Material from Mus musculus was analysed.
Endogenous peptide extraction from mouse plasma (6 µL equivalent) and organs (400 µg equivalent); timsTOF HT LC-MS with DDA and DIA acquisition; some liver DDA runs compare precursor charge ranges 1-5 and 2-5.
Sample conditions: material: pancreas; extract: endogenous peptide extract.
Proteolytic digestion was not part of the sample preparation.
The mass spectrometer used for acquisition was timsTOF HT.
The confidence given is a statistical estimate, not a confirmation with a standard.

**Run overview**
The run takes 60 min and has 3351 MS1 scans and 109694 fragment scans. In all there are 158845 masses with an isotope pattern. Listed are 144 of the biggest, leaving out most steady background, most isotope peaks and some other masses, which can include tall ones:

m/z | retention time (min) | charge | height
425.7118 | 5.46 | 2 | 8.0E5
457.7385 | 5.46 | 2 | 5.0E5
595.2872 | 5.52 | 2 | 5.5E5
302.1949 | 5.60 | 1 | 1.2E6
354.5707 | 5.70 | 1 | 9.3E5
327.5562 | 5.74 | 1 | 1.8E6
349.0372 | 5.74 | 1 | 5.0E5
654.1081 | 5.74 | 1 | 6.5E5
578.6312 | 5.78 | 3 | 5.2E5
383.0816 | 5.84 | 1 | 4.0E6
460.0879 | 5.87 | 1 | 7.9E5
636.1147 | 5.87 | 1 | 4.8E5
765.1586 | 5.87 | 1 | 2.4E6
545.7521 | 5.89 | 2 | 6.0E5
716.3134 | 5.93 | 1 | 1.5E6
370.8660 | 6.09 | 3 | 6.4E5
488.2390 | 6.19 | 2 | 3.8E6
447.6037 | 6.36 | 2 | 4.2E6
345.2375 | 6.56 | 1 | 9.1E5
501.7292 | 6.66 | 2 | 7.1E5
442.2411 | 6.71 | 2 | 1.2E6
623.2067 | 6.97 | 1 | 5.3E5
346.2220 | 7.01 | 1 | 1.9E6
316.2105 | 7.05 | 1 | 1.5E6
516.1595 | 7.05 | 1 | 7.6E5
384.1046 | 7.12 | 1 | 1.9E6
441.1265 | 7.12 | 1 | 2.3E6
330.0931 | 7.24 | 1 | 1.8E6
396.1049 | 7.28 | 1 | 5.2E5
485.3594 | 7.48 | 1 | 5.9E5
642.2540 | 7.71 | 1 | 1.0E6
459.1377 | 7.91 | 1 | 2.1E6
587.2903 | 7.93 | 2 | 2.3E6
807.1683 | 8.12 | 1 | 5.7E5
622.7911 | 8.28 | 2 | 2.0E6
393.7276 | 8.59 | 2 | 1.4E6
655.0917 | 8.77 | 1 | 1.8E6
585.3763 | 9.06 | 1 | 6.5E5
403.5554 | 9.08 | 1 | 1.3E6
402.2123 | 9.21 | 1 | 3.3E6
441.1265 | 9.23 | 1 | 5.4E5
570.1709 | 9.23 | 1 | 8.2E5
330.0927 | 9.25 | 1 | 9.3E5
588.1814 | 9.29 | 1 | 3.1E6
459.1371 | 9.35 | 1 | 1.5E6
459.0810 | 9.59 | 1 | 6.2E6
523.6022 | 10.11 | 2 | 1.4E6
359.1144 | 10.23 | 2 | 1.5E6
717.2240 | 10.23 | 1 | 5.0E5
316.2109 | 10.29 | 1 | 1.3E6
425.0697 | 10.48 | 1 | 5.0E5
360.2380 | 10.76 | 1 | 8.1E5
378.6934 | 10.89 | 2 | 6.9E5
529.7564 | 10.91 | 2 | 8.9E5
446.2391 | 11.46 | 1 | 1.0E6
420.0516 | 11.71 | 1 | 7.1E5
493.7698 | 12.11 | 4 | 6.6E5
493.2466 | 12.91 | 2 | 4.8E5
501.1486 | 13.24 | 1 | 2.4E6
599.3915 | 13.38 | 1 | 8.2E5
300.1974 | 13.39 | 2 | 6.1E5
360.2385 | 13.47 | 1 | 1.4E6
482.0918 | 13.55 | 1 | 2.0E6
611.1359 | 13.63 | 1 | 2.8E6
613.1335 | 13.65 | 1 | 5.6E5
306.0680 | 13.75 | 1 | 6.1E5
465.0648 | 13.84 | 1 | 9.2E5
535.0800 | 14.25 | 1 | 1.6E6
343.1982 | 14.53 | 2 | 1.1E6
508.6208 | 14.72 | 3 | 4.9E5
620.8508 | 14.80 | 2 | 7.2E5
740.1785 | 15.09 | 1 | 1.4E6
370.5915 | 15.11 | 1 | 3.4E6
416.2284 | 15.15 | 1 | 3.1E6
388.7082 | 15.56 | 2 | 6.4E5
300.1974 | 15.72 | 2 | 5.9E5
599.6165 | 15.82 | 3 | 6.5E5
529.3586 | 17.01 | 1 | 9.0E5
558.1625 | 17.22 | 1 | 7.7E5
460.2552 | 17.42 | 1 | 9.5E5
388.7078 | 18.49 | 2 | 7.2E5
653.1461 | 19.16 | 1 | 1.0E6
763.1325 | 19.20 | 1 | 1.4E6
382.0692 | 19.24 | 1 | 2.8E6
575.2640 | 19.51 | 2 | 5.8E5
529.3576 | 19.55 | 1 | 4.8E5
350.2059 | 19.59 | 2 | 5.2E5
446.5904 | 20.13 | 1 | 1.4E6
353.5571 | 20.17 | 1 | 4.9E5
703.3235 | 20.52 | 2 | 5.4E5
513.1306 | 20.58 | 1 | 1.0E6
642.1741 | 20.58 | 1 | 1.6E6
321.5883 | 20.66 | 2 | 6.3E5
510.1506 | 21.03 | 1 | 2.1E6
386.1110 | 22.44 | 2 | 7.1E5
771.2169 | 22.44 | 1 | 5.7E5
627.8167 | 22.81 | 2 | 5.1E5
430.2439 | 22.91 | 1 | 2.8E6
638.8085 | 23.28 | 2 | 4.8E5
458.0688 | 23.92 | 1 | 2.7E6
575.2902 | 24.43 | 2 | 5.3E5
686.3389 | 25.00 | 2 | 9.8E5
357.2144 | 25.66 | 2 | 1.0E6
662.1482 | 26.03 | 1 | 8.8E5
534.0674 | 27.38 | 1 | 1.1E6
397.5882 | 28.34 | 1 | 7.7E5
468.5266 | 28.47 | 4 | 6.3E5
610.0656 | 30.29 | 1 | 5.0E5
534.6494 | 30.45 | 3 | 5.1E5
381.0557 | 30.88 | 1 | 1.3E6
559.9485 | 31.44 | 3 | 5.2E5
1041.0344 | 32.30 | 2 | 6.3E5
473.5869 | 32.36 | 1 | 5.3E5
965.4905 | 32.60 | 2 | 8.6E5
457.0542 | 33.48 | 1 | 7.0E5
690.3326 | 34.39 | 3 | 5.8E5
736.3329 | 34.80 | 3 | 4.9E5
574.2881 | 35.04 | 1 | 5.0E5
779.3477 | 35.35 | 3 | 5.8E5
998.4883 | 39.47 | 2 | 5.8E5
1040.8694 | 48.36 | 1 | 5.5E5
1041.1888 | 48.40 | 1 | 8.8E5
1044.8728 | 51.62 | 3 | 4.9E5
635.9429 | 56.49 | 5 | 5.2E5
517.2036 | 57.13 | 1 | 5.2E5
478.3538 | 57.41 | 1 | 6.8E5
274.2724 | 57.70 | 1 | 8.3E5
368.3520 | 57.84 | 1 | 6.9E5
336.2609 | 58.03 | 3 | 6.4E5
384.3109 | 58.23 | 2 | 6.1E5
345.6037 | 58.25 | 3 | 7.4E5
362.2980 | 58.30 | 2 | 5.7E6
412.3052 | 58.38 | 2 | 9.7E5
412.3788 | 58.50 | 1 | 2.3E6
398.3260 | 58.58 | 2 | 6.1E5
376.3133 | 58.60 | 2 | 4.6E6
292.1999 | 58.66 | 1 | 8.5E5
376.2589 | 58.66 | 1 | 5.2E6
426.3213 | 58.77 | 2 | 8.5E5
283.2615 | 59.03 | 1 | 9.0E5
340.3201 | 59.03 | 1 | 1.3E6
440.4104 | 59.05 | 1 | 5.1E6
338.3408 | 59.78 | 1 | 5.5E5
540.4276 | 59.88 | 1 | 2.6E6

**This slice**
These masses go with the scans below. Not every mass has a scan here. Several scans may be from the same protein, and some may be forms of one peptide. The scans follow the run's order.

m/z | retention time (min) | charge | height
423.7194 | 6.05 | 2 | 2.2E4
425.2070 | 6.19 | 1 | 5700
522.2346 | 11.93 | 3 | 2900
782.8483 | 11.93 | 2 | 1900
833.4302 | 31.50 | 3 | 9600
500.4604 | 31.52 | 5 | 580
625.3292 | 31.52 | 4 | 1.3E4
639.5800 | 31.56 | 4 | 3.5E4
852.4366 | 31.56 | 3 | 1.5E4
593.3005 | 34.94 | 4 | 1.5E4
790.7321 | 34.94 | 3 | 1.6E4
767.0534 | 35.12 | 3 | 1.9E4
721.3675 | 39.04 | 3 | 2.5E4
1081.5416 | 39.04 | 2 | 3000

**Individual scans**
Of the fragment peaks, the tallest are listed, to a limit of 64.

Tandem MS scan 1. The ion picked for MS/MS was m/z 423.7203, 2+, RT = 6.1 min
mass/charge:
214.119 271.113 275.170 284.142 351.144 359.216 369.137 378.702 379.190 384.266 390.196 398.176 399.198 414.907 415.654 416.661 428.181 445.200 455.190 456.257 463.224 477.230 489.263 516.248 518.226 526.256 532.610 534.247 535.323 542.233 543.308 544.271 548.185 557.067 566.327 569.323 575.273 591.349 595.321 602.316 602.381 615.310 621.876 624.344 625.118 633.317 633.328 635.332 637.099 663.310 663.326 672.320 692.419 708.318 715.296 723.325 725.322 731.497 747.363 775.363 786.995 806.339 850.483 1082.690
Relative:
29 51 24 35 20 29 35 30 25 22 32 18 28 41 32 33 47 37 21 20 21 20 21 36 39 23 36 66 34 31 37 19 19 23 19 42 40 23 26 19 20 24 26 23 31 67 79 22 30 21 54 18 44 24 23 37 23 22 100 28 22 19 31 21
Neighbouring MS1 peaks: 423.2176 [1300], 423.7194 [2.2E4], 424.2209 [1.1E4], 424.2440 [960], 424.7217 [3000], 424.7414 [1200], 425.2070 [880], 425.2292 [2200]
ID: VNVGSDGKA
Confidence in the match: almost certain, 99%
Interpreted peaks: 214.12 -> b2 | 275.17 -> y3 | 379.19 -> b8^2 | 390.20 -> y4 | 477.23 -> y5 | 516.25 -> y6-H2O | 534.25 -> y6 | 615.31 -> y7-H2O | 633.32 -> y7 | 747.36 -> y8

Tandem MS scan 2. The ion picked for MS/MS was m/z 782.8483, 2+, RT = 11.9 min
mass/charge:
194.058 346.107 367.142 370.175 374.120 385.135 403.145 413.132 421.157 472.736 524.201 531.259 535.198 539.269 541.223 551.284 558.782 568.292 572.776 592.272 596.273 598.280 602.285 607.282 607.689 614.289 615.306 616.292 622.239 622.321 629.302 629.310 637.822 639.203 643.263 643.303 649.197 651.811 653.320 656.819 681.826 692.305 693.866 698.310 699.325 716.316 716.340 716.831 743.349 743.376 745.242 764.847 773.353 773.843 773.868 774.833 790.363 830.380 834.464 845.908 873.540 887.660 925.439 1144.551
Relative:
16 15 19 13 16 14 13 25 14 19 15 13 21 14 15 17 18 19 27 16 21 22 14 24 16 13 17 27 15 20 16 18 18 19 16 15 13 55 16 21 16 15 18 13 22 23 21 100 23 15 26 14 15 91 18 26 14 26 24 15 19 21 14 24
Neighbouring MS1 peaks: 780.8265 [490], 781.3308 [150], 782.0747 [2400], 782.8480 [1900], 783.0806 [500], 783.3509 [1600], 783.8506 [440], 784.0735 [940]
ID: SDGKAHFSISNSAED
Confidence in the match: almost certain, 99%
Interpreted peaks: 370.18 -> b4-H2O | 403.15 -> y4-H2O | 421.16 -> y4 | 535.20 -> y5 | 572.78 -> b11^2 | 596.27 -> b6 | 607.28 -> b12-H2O^2 | 616.29 -> b12^2 | 622.24 -> y6 | 643.30 -> b13-NH3^2 | 651.81 -> b13^2 | 653.32 -> y12^2 | 681.83 -> y13^2 | 716.34 -> b14^2 | 743.35 -> b7 | 773.84 -> p-H2O^2 | 830.38 -> b8 | 925.44 -> b9-H2O | 1144.55 -> b11

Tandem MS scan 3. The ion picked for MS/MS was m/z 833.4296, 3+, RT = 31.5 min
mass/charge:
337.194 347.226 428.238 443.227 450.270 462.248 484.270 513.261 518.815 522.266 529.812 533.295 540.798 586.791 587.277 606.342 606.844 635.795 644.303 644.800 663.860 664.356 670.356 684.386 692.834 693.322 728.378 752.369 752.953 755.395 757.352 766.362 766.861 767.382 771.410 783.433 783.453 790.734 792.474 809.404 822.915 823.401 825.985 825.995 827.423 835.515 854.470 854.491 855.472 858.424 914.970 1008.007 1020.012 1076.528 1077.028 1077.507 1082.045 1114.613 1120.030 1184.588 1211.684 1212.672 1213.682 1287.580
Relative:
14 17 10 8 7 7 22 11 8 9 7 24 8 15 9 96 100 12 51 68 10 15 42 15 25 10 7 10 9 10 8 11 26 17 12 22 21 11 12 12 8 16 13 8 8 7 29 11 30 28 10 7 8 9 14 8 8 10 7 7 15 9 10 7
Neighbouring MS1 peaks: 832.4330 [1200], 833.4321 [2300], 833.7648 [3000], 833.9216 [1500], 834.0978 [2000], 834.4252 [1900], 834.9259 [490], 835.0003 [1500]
ID: KAHFSISNSAEDPFIAIHADSKL
Confidence in the match: almost certain, 99%
Interpreted peaks: 337.19 -> b3 | 347.23 -> y3 | 443.23 -> b8^2 | 462.25 -> y4 | 484.27 -> b4 | 513.26 -> b10-H2O^2 | 522.27 -> b10^2 | 533.30 -> y5 | 586.79 -> b11^2 | 606.34 -> y11^2 | 606.84 -> y11^2 M+1 | 635.80 -> b12-NH3^2 | 644.30 -> b12^2 | 644.80 -> b12^2 M+1 | 663.86 -> y12^2 | 664.36 -> y12^2 M+1 | 670.36 -> y6 | 684.39 -> b6 | 692.83 -> b13^2 | 728.38 -> y13^2 | 755.40 -> y14-NH3^2 | 757.35 -> b14-H2O^2 | 766.36 -> b14^2 | 771.41 -> b7 | 783.43 -> y7 | 790.73 -> y22^3 | 822.92 -> b15^2 | 827.42 -> p-H2O^3 | 854.47 -> y8 | 855.47 -> y8 M+1 | 858.42 -> b16^2 | 914.97 -> b17^2 | 1008.01 -> y19^2 | 1076.53 -> b20^2 | 1077.03 -> b20^2 M+1 | 1114.61 -> y10 | 1120.03 -> b21^2 | 1211.68 -> y11 | 1287.58 -> b12

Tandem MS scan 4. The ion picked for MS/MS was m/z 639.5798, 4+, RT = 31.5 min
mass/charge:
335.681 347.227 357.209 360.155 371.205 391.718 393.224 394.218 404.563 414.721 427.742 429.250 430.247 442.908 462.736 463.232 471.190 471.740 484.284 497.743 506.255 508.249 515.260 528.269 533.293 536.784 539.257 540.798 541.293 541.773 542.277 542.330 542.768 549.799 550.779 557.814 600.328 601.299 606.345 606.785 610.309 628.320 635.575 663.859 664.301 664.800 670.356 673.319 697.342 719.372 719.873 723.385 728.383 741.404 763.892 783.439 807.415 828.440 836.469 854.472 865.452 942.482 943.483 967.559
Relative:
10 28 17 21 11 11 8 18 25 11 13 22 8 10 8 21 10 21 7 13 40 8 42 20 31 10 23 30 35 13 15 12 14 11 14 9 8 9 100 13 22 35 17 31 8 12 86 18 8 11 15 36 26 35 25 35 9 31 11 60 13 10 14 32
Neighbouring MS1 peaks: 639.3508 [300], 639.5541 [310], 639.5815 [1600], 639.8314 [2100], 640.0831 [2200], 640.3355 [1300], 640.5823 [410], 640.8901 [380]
Compared with scan 3, the neutral mass is about 57.02 Da heavier. The peaks in common include scan 3's y3, y5, y6, y7, y8, y11^2, y12^2 and y13^2. Shifted by that mass, divided by the ion's charge: scan 3's b3 to 394.22 (b4 here), b4 to 541.29 (b5 here), b6 to 741.40 (b7 here), b7 to 828.44 (b8 here), b8^2 to 471.74 (b9^2 here).
ID: GKAHFSISNSAEDPFIAIHADSKL
Confidence in the match: almost certain, 99%
Interpreted peaks: 335.68 -> y6^2 | 347.23 -> y3 | 360.16 -> internal DPF | 371.21 -> b7^2 | 393.22 -> internal AIHA | 394.22 -> b4 | 404.56 -> y11^3 | 414.72 -> b8^2 | 427.74 -> y8^2 | 429.25 -> internal PFIA | 442.91 -> y12^3 | 462.74 -> b9-H2O^2 | 463.23 -> b9-NH3^2 | 471.74 -> b9^2 | 484.28 -> y9^2 | 506.26 -> b10-H2O^2 | 515.26 -> b10^2 | 533.29 -> y5 | 541.29 -> b5 | 541.77 -> b11-H2O^2 | 542.28 -> b11-H2O^2 M+1 | 550.78 -> b11^2 | 557.81 -> y10^2 | 600.33 -> a6 | 606.35 -> y11^2 | 606.79 -> b12-NH3^2 | 610.31 -> b6-H2O | 628.32 -> b6 | 663.86 -> y12^2 | 664.30 -> b13-NH3^2 | 664.80 -> b13-NH3^2 M+1 | 670.36 -> y6 | 719.37 -> y13-H2O^2 | 719.87 -> y13-NH3^2 | 723.39 -> b7-H2O | 728.38 -> y13^2 | 741.40 -> b7 | 763.89 -> y14^2 | 783.44 -> y7 | 807.42 -> y15^2 | 828.44 -> b8 | 836.47 -> y8-H2O | 854.47 -> y8 | 942.48 -> b9 | 943.48 -> b18^2 | 967.56 -> y9

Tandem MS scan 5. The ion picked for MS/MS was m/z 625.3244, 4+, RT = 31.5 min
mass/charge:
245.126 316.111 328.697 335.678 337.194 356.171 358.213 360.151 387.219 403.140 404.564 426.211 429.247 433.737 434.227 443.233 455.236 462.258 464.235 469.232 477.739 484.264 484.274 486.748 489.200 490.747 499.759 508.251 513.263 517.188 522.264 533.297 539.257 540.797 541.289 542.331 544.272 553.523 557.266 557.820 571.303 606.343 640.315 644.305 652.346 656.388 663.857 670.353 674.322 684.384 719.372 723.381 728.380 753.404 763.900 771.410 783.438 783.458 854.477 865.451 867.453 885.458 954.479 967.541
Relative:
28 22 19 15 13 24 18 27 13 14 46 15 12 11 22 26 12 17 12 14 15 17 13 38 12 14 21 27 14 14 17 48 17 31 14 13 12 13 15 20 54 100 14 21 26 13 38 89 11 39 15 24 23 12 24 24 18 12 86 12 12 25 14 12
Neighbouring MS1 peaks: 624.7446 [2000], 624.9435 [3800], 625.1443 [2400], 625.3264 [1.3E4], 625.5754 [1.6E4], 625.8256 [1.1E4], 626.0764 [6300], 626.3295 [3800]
Same neutral mass as scan 3, in a different charge state and at about the same time. Recurring here: that scan's y4, y5, y6, y7, y8, y11^2, y12^2 and y13^2.
ID: KAHFSISNSAEDPFIAIHADSKL
Confidence in the match: almost certain, 99%
Interpreted peaks: 335.68 -> y6^2 | 337.19 -> b3 | 356.17 -> internal AHF | 358.21 -> internal PFI | 360.15 -> internal SNSA | 404.56 -> y11^3 | 429.25 -> internal PFIA | 434.23 -> b8-H2O^2 | 443.23 -> b8^2 | 462.26 -> y4 | 477.74 -> b9-H2O^2 | 484.26 -> b4 | 484.27 -> y9^2 | 486.75 -> b9^2 | 489.20 -> internal EDPF | 513.26 -> b10-H2O^2 | 522.26 -> b10^2 | 533.30 -> y5 | 542.33 -> internal PFIAI | 557.82 -> y10^2 | 571.30 -> b5 | 606.34 -> y11^2 | 644.31 -> b12^2 | 652.35 -> y6-H2O | 656.39 -> a6 | 663.86 -> y12^2 | 670.35 -> y6 | 684.38 -> b6 | 719.37 -> y13-H2O^2 | 728.38 -> y13^2 | 753.40 -> b7-H2O | 763.90 -> y14^2 | 771.41 -> b7 | 783.44 -> y7 | 854.48 -> y8 | 867.45 -> b8-H2O | 885.46 -> b8 | 954.48 -> b9-H2O | 967.54 -> y9

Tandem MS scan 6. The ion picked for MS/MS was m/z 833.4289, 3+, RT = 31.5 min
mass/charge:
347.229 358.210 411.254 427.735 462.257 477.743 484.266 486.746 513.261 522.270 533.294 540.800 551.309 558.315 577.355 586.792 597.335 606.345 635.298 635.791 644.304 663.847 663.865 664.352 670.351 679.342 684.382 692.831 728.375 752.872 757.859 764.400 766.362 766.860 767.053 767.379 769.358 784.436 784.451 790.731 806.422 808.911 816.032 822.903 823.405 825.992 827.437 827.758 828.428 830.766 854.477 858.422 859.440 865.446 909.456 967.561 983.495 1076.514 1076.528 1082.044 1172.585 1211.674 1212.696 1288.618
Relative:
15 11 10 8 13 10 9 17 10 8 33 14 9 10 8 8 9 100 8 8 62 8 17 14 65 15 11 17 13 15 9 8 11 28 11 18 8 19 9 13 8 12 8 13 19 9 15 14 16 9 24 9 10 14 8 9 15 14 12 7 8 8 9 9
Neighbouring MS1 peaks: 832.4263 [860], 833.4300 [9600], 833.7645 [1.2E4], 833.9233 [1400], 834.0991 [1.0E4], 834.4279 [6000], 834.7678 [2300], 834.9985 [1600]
The same precursor as scan 3 and at about the same time. Recurring here: scan 3's y5, y6, y8, y11, y11^2, y12^2, y13^2 and y22^3.
ID: KAHFSISNSAEDPFIAIHADSKL
Confidence in the match: almost certain, 99%
Interpreted peaks: 347.23 -> y3 | 358.21 -> internal PFI | 427.74 -> y8^2 | 462.26 -> y4 | 477.74 -> b9-H2O^2 | 484.27 -> b4 | 486.75 -> b9^2 | 513.26 -> b10-H2O^2 | 522.27 -> b10^2 | 533.29 -> y5 | 586.79 -> b11^2 | 597.34 -> y11-H2O^2 | 606.35 -> y11^2 | 635.30 -> b12-H2O^2 | 635.79 -> b12-NH3^2 | 644.30 -> b12^2 | 663.87 -> y12^2 | 670.35 -> y6 | 684.38 -> b6 | 692.83 -> b13^2 | 728.38 -> y13^2 | 757.86 -> b14-NH3^2 | 766.36 -> b14^2 | 767.05 -> y21^3 | 790.73 -> y22^3 | 822.90 -> b15^2 | 823.41 -> b15^2 M+1 | 827.44 -> p-H2O^3 | 827.76 -> p-NH3^3 | 854.48 -> y8 | 858.42 -> b16^2 | 967.56 -> y9 | 983.50 -> b18^2 | 1076.53 -> b20^2 | 1172.59 -> b11 | 1211.67 -> y11

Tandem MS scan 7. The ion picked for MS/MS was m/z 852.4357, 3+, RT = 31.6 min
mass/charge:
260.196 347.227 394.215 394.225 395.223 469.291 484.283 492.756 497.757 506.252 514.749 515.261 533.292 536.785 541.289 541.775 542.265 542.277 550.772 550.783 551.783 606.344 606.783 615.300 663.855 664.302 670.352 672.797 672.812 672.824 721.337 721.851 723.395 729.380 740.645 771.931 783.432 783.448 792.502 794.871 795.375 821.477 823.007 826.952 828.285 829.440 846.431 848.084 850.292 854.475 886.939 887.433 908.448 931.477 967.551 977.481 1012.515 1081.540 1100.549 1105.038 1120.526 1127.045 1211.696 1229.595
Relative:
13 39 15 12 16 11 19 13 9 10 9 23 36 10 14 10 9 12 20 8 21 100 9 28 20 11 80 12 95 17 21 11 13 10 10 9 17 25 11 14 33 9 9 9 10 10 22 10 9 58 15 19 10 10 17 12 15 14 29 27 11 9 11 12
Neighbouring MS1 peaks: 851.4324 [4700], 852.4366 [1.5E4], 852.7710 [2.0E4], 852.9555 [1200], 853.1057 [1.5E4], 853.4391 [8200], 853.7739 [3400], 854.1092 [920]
The same neutral mass as scan 4, in a different charge state and at about the same time. Shared peaks include scan 4's y5, y6, y7, y8, y9, y9^2, y11^2 and y12^2.
ID: GKAHFSISNSAEDPFIAIHADSKL
Confidence in the match: almost certain, 99%
Interpreted peaks: 260.20 -> y2 | 347.23 -> y3 | 394.22 -> b4 | 484.28 -> y9^2 | 506.25 -> b10-H2O^2 | 515.26 -> b10^2 | 533.29 -> y5 | 541.29 -> b5 | 541.78 -> b11-H2O^2 | 542.27 -> b11-NH3^2 | 542.28 -> b11-H2O^2 M+1 | 550.78 -> b11^2 | 606.34 -> y11^2 | 606.78 -> b12-NH3^2 | 615.30 -> b12^2 | 663.86 -> y12^2 | 664.30 -> b13-NH3^2 | 670.35 -> y6 | 672.81 -> b13^2 | 721.34 -> b14^2 | 723.40 -> b7-H2O | 783.43 -> y7 | 794.87 -> b15^2 | 846.43 -> p-H2O^3 | 854.48 -> y8 | 886.94 -> b17^2 | 887.43 -> b17^2 M+1 | 967.55 -> y9 | 1081.54 -> y20^2 | 1100.55 -> b11 | 1105.04 -> b21^2 | 1211.70 -> y11 | 1229.60 -> b12

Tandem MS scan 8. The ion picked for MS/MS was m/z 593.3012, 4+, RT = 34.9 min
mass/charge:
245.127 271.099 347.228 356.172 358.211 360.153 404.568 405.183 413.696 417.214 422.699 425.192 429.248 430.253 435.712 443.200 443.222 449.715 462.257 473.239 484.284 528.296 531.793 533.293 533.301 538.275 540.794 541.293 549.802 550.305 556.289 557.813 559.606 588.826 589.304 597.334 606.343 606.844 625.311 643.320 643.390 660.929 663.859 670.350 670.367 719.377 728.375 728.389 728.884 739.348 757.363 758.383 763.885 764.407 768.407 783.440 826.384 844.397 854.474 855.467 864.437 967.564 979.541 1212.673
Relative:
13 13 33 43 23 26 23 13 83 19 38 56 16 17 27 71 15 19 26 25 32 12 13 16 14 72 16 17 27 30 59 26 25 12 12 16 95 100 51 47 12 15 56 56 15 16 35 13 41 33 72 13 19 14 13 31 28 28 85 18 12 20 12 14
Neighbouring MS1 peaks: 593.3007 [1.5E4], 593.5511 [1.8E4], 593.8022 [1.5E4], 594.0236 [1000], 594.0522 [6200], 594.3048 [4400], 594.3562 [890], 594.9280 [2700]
Compared with scan 6, this peptide measures about 128.09 Da lighter. Recurring here: that scan's y4, y5, y6, y8, y9, y11^2, y12^2 and y13^2. Shifted by that mass, divided by the ion's charge: that scan's b4 to 356.17 (b3 here), b6 to 556.29 (b5 here), b9^2 to 422.70 (b8^2 here).
ID: AHFSISNSAEDPFIAIHADSKL
Confidence in the match: almost certain, 98%
Interpreted peaks: 245.13 -> internal PF | 347.23 -> y3 | 356.17 -> b3 | 358.21 -> internal PFI | 360.15 -> internal DPF | 404.57 -> y11^3 | 413.70 -> b8-H2O^2 | 422.70 -> b8^2 | 425.19 -> b4-H2O | 429.25 -> internal PFIA | 443.20 -> b4 | 449.72 -> b9-NH3^2 | 462.26 -> y4 | 473.24 -> internal DPFI | 484.28 -> y9^2 | 528.30 -> a5 | 533.29 -> y5 | 538.28 -> b5-H2O | 556.29 -> b5 | 557.81 -> y10^2 | 597.33 -> y11-H2O^2 | 606.34 -> y11^2 | 606.84 -> y11^2 M+1 | 625.31 -> b6-H2O | 643.32 -> b6 | 663.86 -> y12^2 | 670.35 -> y6 | 719.38 -> y13-H2O^2 | 728.38 -> y13^2 | 739.35 -> b7-H2O | 757.36 -> b7 | 763.89 -> y14^2 | 783.44 -> y7 | 826.38 -> b8-H2O | 844.40 -> b8 | 854.47 -> y8 | 864.44 -> y16^2 | 967.56 -> y9

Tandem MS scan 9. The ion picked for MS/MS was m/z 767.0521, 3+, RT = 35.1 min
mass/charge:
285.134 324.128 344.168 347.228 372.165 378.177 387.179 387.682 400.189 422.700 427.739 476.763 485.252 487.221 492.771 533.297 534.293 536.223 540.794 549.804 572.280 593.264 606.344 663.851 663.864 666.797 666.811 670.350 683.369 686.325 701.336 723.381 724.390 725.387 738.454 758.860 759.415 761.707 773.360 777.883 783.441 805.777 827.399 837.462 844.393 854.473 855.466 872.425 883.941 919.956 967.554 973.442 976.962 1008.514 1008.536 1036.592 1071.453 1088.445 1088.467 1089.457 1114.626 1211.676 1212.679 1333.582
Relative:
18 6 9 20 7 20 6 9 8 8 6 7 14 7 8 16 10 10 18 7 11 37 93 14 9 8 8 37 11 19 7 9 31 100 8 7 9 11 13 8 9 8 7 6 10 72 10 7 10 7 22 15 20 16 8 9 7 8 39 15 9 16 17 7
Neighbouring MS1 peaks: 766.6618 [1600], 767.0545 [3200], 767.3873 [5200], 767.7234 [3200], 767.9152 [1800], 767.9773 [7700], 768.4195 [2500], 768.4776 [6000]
Relative to scan 8, this peptide measures about 71.04 Da lighter. Shared peaks include scan 8's y3, y5, y6, y7, y8, y9, y11^2 and y12^2. Shifted by that mass: that scan's b3 to 285.13 (b2 here), b4 to 372.17 (b3 here), b5 to 485.25 (b4 here), b6 to 572.28 (b5 here), b7 to 686.33 (b6 here).
ID: HFSISNSAEDPFIAIHADSKL
Confidence in the match: almost certain, 99%
Interpreted peaks: 285.13 -> b2 | 324.13 -> internal HAD | 344.17 -> a3 | 347.23 -> y3 | 372.17 -> b3 | 378.18 -> b7-H2O^2 | 387.18 -> b7^2 | 422.70 -> b8^2 | 427.74 -> y8^2 | 485.25 -> b4 | 487.22 -> b9^2 | 533.30 -> y5 | 536.22 -> b10-NH3^2 | 572.28 -> b5 | 593.26 -> b11^2 | 606.34 -> y11^2 | 663.85 -> y12^2 | 666.80 -> b12^2 | 670.35 -> y6 | 686.33 -> b6 | 758.86 -> b14^2 | 773.36 -> b7 | 783.44 -> y7 | 837.46 -> y8-NH3 | 844.39 -> b8 | 854.47 -> y8 | 883.94 -> b16^2 | 967.55 -> y9 | 973.44 -> b9 | 976.96 -> b18^2 | 1071.45 -> b10-NH3 | 1088.47 -> b10 | 1114.63 -> y10 | 1211.68 -> y11 | 1212.68 -> y11 M+1

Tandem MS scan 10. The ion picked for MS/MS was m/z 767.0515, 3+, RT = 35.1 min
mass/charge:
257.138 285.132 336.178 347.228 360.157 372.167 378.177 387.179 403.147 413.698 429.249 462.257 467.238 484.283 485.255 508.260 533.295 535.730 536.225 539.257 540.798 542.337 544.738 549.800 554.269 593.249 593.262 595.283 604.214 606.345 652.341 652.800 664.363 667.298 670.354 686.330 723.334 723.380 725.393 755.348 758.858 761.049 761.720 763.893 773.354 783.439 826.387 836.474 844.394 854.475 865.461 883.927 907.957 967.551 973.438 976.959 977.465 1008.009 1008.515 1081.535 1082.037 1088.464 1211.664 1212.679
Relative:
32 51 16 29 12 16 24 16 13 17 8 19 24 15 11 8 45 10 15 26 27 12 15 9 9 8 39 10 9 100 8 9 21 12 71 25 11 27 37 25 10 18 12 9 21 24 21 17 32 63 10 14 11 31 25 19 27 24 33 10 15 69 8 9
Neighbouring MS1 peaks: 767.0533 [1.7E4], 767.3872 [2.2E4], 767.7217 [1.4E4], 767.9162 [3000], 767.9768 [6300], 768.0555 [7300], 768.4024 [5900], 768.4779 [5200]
The same precursor as scan 9 and at about the same time. The peaks in common include that scan's y3, y5, y6, y7, y8, y9, y11 and y11^2.
ID: HFSISNSAEDPFIAIHADSKL
Confidence in the match: almost certain, 99%
Interpreted peaks: 257.14 -> a2 | 285.13 -> b2 | 347.23 -> y3 | 360.16 -> internal DPF | 372.17 -> b3 | 378.18 -> b7-H2O^2 | 387.18 -> b7^2 | 403.15 -> internal SAED | 413.70 -> b8-H2O^2 | 429.25 -> internal PFIA | 462.26 -> y4 | 467.24 -> b4-H2O | 484.28 -> y9^2 | 485.26 -> b4 | 533.30 -> y5 | 535.73 -> b10-H2O^2 | 536.23 -> b10-NH3^2 | 542.34 -> internal PFIAI | 544.74 -> b10^2 | 554.27 -> b5-H2O | 593.26 -> b11^2 | 606.35 -> y11^2 | 652.34 -> y6-H2O | 670.35 -> y6 | 686.33 -> b6 | 723.33 -> b13^2 | 755.35 -> b7-H2O | 758.86 -> b14^2 | 761.05 -> p-H2O^3 | 763.89 -> y14^2 | 773.35 -> b7 | 783.44 -> y7 | 826.39 -> b8-H2O | 836.47 -> y8-H2O | 844.39 -> b8 | 854.48 -> y8 | 883.93 -> b16^2 | 907.96 -> y17^2 | 967.55 -> y9 | 973.44 -> b9 | 976.96 -> b18^2 | 977.47 -> b18^2 M+1 | 1008.01 -> y19^2 | 1008.52 -> y19^2 M+1 | 1081.54 -> y20^2 | 1082.04 -> y20^2 M+1 | 1088.46 -> b10 | 1211.66 -> y11

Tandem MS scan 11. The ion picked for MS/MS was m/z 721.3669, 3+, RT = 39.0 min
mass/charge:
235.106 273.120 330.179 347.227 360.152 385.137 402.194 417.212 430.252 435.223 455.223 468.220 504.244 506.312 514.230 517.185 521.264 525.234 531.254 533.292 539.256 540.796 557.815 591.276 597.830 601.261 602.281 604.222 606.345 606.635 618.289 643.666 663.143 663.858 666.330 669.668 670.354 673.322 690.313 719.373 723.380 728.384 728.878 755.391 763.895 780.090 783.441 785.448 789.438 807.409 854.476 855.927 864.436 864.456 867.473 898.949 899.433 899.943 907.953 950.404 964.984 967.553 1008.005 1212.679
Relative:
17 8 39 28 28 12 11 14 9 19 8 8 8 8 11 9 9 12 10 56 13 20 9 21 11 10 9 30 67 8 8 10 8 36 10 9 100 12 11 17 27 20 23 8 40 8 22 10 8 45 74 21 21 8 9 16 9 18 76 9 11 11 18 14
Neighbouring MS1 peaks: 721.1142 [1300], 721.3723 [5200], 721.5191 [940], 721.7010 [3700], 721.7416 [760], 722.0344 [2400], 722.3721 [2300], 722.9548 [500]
Against scan 10, the neutral mass is about 137.05 Da lighter. The peaks in common include scan 10's y6, y7, y8, y9, y11^2, y14^2, y17^2 and y19^2. Shifted by that mass: that scan's b3 to 235.11 (b2 here).
ID: FSISNSAEDPFIAIHADSKL
Confidence in the match: almost certain, 99%
Interpreted peaks: 235.11 -> b2 | 273.12 -> internal NSA | 330.18 -> b3-H2O | 347.23 -> y3 | 360.15 -> internal DPF | 417.21 -> b4-H2O | 435.22 -> b4 | 531.25 -> b5-H2O | 533.29 -> y5 | 557.82 -> y10^2 | 597.83 -> y11-NH3^2 | 606.35 -> y11^2 | 618.29 -> b6-H2O | 663.86 -> y12^2 | 670.35 -> y6 | 690.31 -> b7-NH3 | 719.37 -> y13-H2O^2 | 728.38 -> y13^2 | 755.39 -> y14-NH3^2 | 763.90 -> y14^2 | 783.44 -> y7 | 807.41 -> y15^2 | 854.48 -> y8 | 855.93 -> y16-NH3^2 | 864.44 -> y16^2 | 898.95 -> y17-H2O^2 | 899.43 -> b17-H2O^2 | 907.95 -> y17^2 | 967.55 -> y9 | 1008.01 -> y19^2

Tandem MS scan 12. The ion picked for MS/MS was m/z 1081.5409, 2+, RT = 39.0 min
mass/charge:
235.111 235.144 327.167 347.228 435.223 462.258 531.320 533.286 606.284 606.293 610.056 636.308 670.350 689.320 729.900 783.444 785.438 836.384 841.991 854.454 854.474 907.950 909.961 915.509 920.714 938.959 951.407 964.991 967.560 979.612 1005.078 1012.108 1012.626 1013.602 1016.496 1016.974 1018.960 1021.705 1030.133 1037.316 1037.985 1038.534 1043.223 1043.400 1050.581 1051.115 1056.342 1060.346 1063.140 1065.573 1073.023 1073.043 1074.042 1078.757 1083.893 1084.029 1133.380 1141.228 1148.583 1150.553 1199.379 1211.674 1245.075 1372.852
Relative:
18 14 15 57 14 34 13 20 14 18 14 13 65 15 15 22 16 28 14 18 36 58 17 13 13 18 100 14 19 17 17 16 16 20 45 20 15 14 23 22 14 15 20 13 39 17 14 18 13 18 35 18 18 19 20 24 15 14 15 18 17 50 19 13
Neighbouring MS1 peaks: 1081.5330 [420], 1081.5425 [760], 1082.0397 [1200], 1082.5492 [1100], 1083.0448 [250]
Same neutral mass as scan 11, in a different charge state and at about the same time. Shared peaks include that scan's b4, y3, y5, y6, y7, y8, y9 and y17^2.
ID: FSISNSAEDPFIAIHADSKL
Confidence in the match: almost certain, 99%
Interpreted peaks: 235.11 -> b2 | 347.23 -> y3 | 435.22 -> b4 | 462.26 -> y4 | 533.29 -> y5 | 636.31 -> b6 | 670.35 -> y6 | 689.32 -> b7-H2O | 783.44 -> y7 | 836.38 -> b8 | 854.47 -> y8 | 907.95 -> y17^2 | 951.41 -> b9 | 967.56 -> y9 | 1073.02 -> p-NH3^2 | 1211.67 -> y11

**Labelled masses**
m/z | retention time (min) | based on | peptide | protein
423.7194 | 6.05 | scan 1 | VNVGSDGKA | Amy2a5
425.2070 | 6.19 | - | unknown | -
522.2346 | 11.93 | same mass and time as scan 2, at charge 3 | SDGKAHFSISNSAED | Amy2a5
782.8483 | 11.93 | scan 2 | SDGKAHFSISNSAED | Amy2a5
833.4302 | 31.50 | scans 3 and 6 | KAHFSISNSAEDPFIAIHADSKL | Amy2a5
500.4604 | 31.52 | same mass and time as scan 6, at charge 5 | KAHFSISNSAEDPFIAIHADSKL | Amy2a5
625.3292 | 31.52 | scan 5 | KAHFSISNSAEDPFIAIHADSKL | Amy2a5
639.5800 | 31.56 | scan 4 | GKAHFSISNSAEDPFIAIHADSKL | Amy2a5
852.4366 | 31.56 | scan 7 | GKAHFSISNSAEDPFIAIHADSKL | Amy2a5
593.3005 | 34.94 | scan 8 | AHFSISNSAEDPFIAIHADSKL | Amy2a5
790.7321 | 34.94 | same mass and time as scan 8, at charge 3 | AHFSISNSAEDPFIAIHADSKL | Amy2a5
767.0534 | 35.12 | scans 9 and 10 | HFSISNSAEDPFIAIHADSKL | Amy2a5
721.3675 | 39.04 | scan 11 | FSISNSAEDPFIAIHADSKL | Amy2a5
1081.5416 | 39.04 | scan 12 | FSISNSAEDPFIAIHADSKL | Amy2a5

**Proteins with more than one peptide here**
- Scans 1, 2, 3, 4, 5, 6, 7, 8, 9, 10, 11 and 12: 7 peptides of Pancreatic alpha-amylase 2a5 (Amy2a5, P00688). These scans cover residues 479-508 of its 508 residues.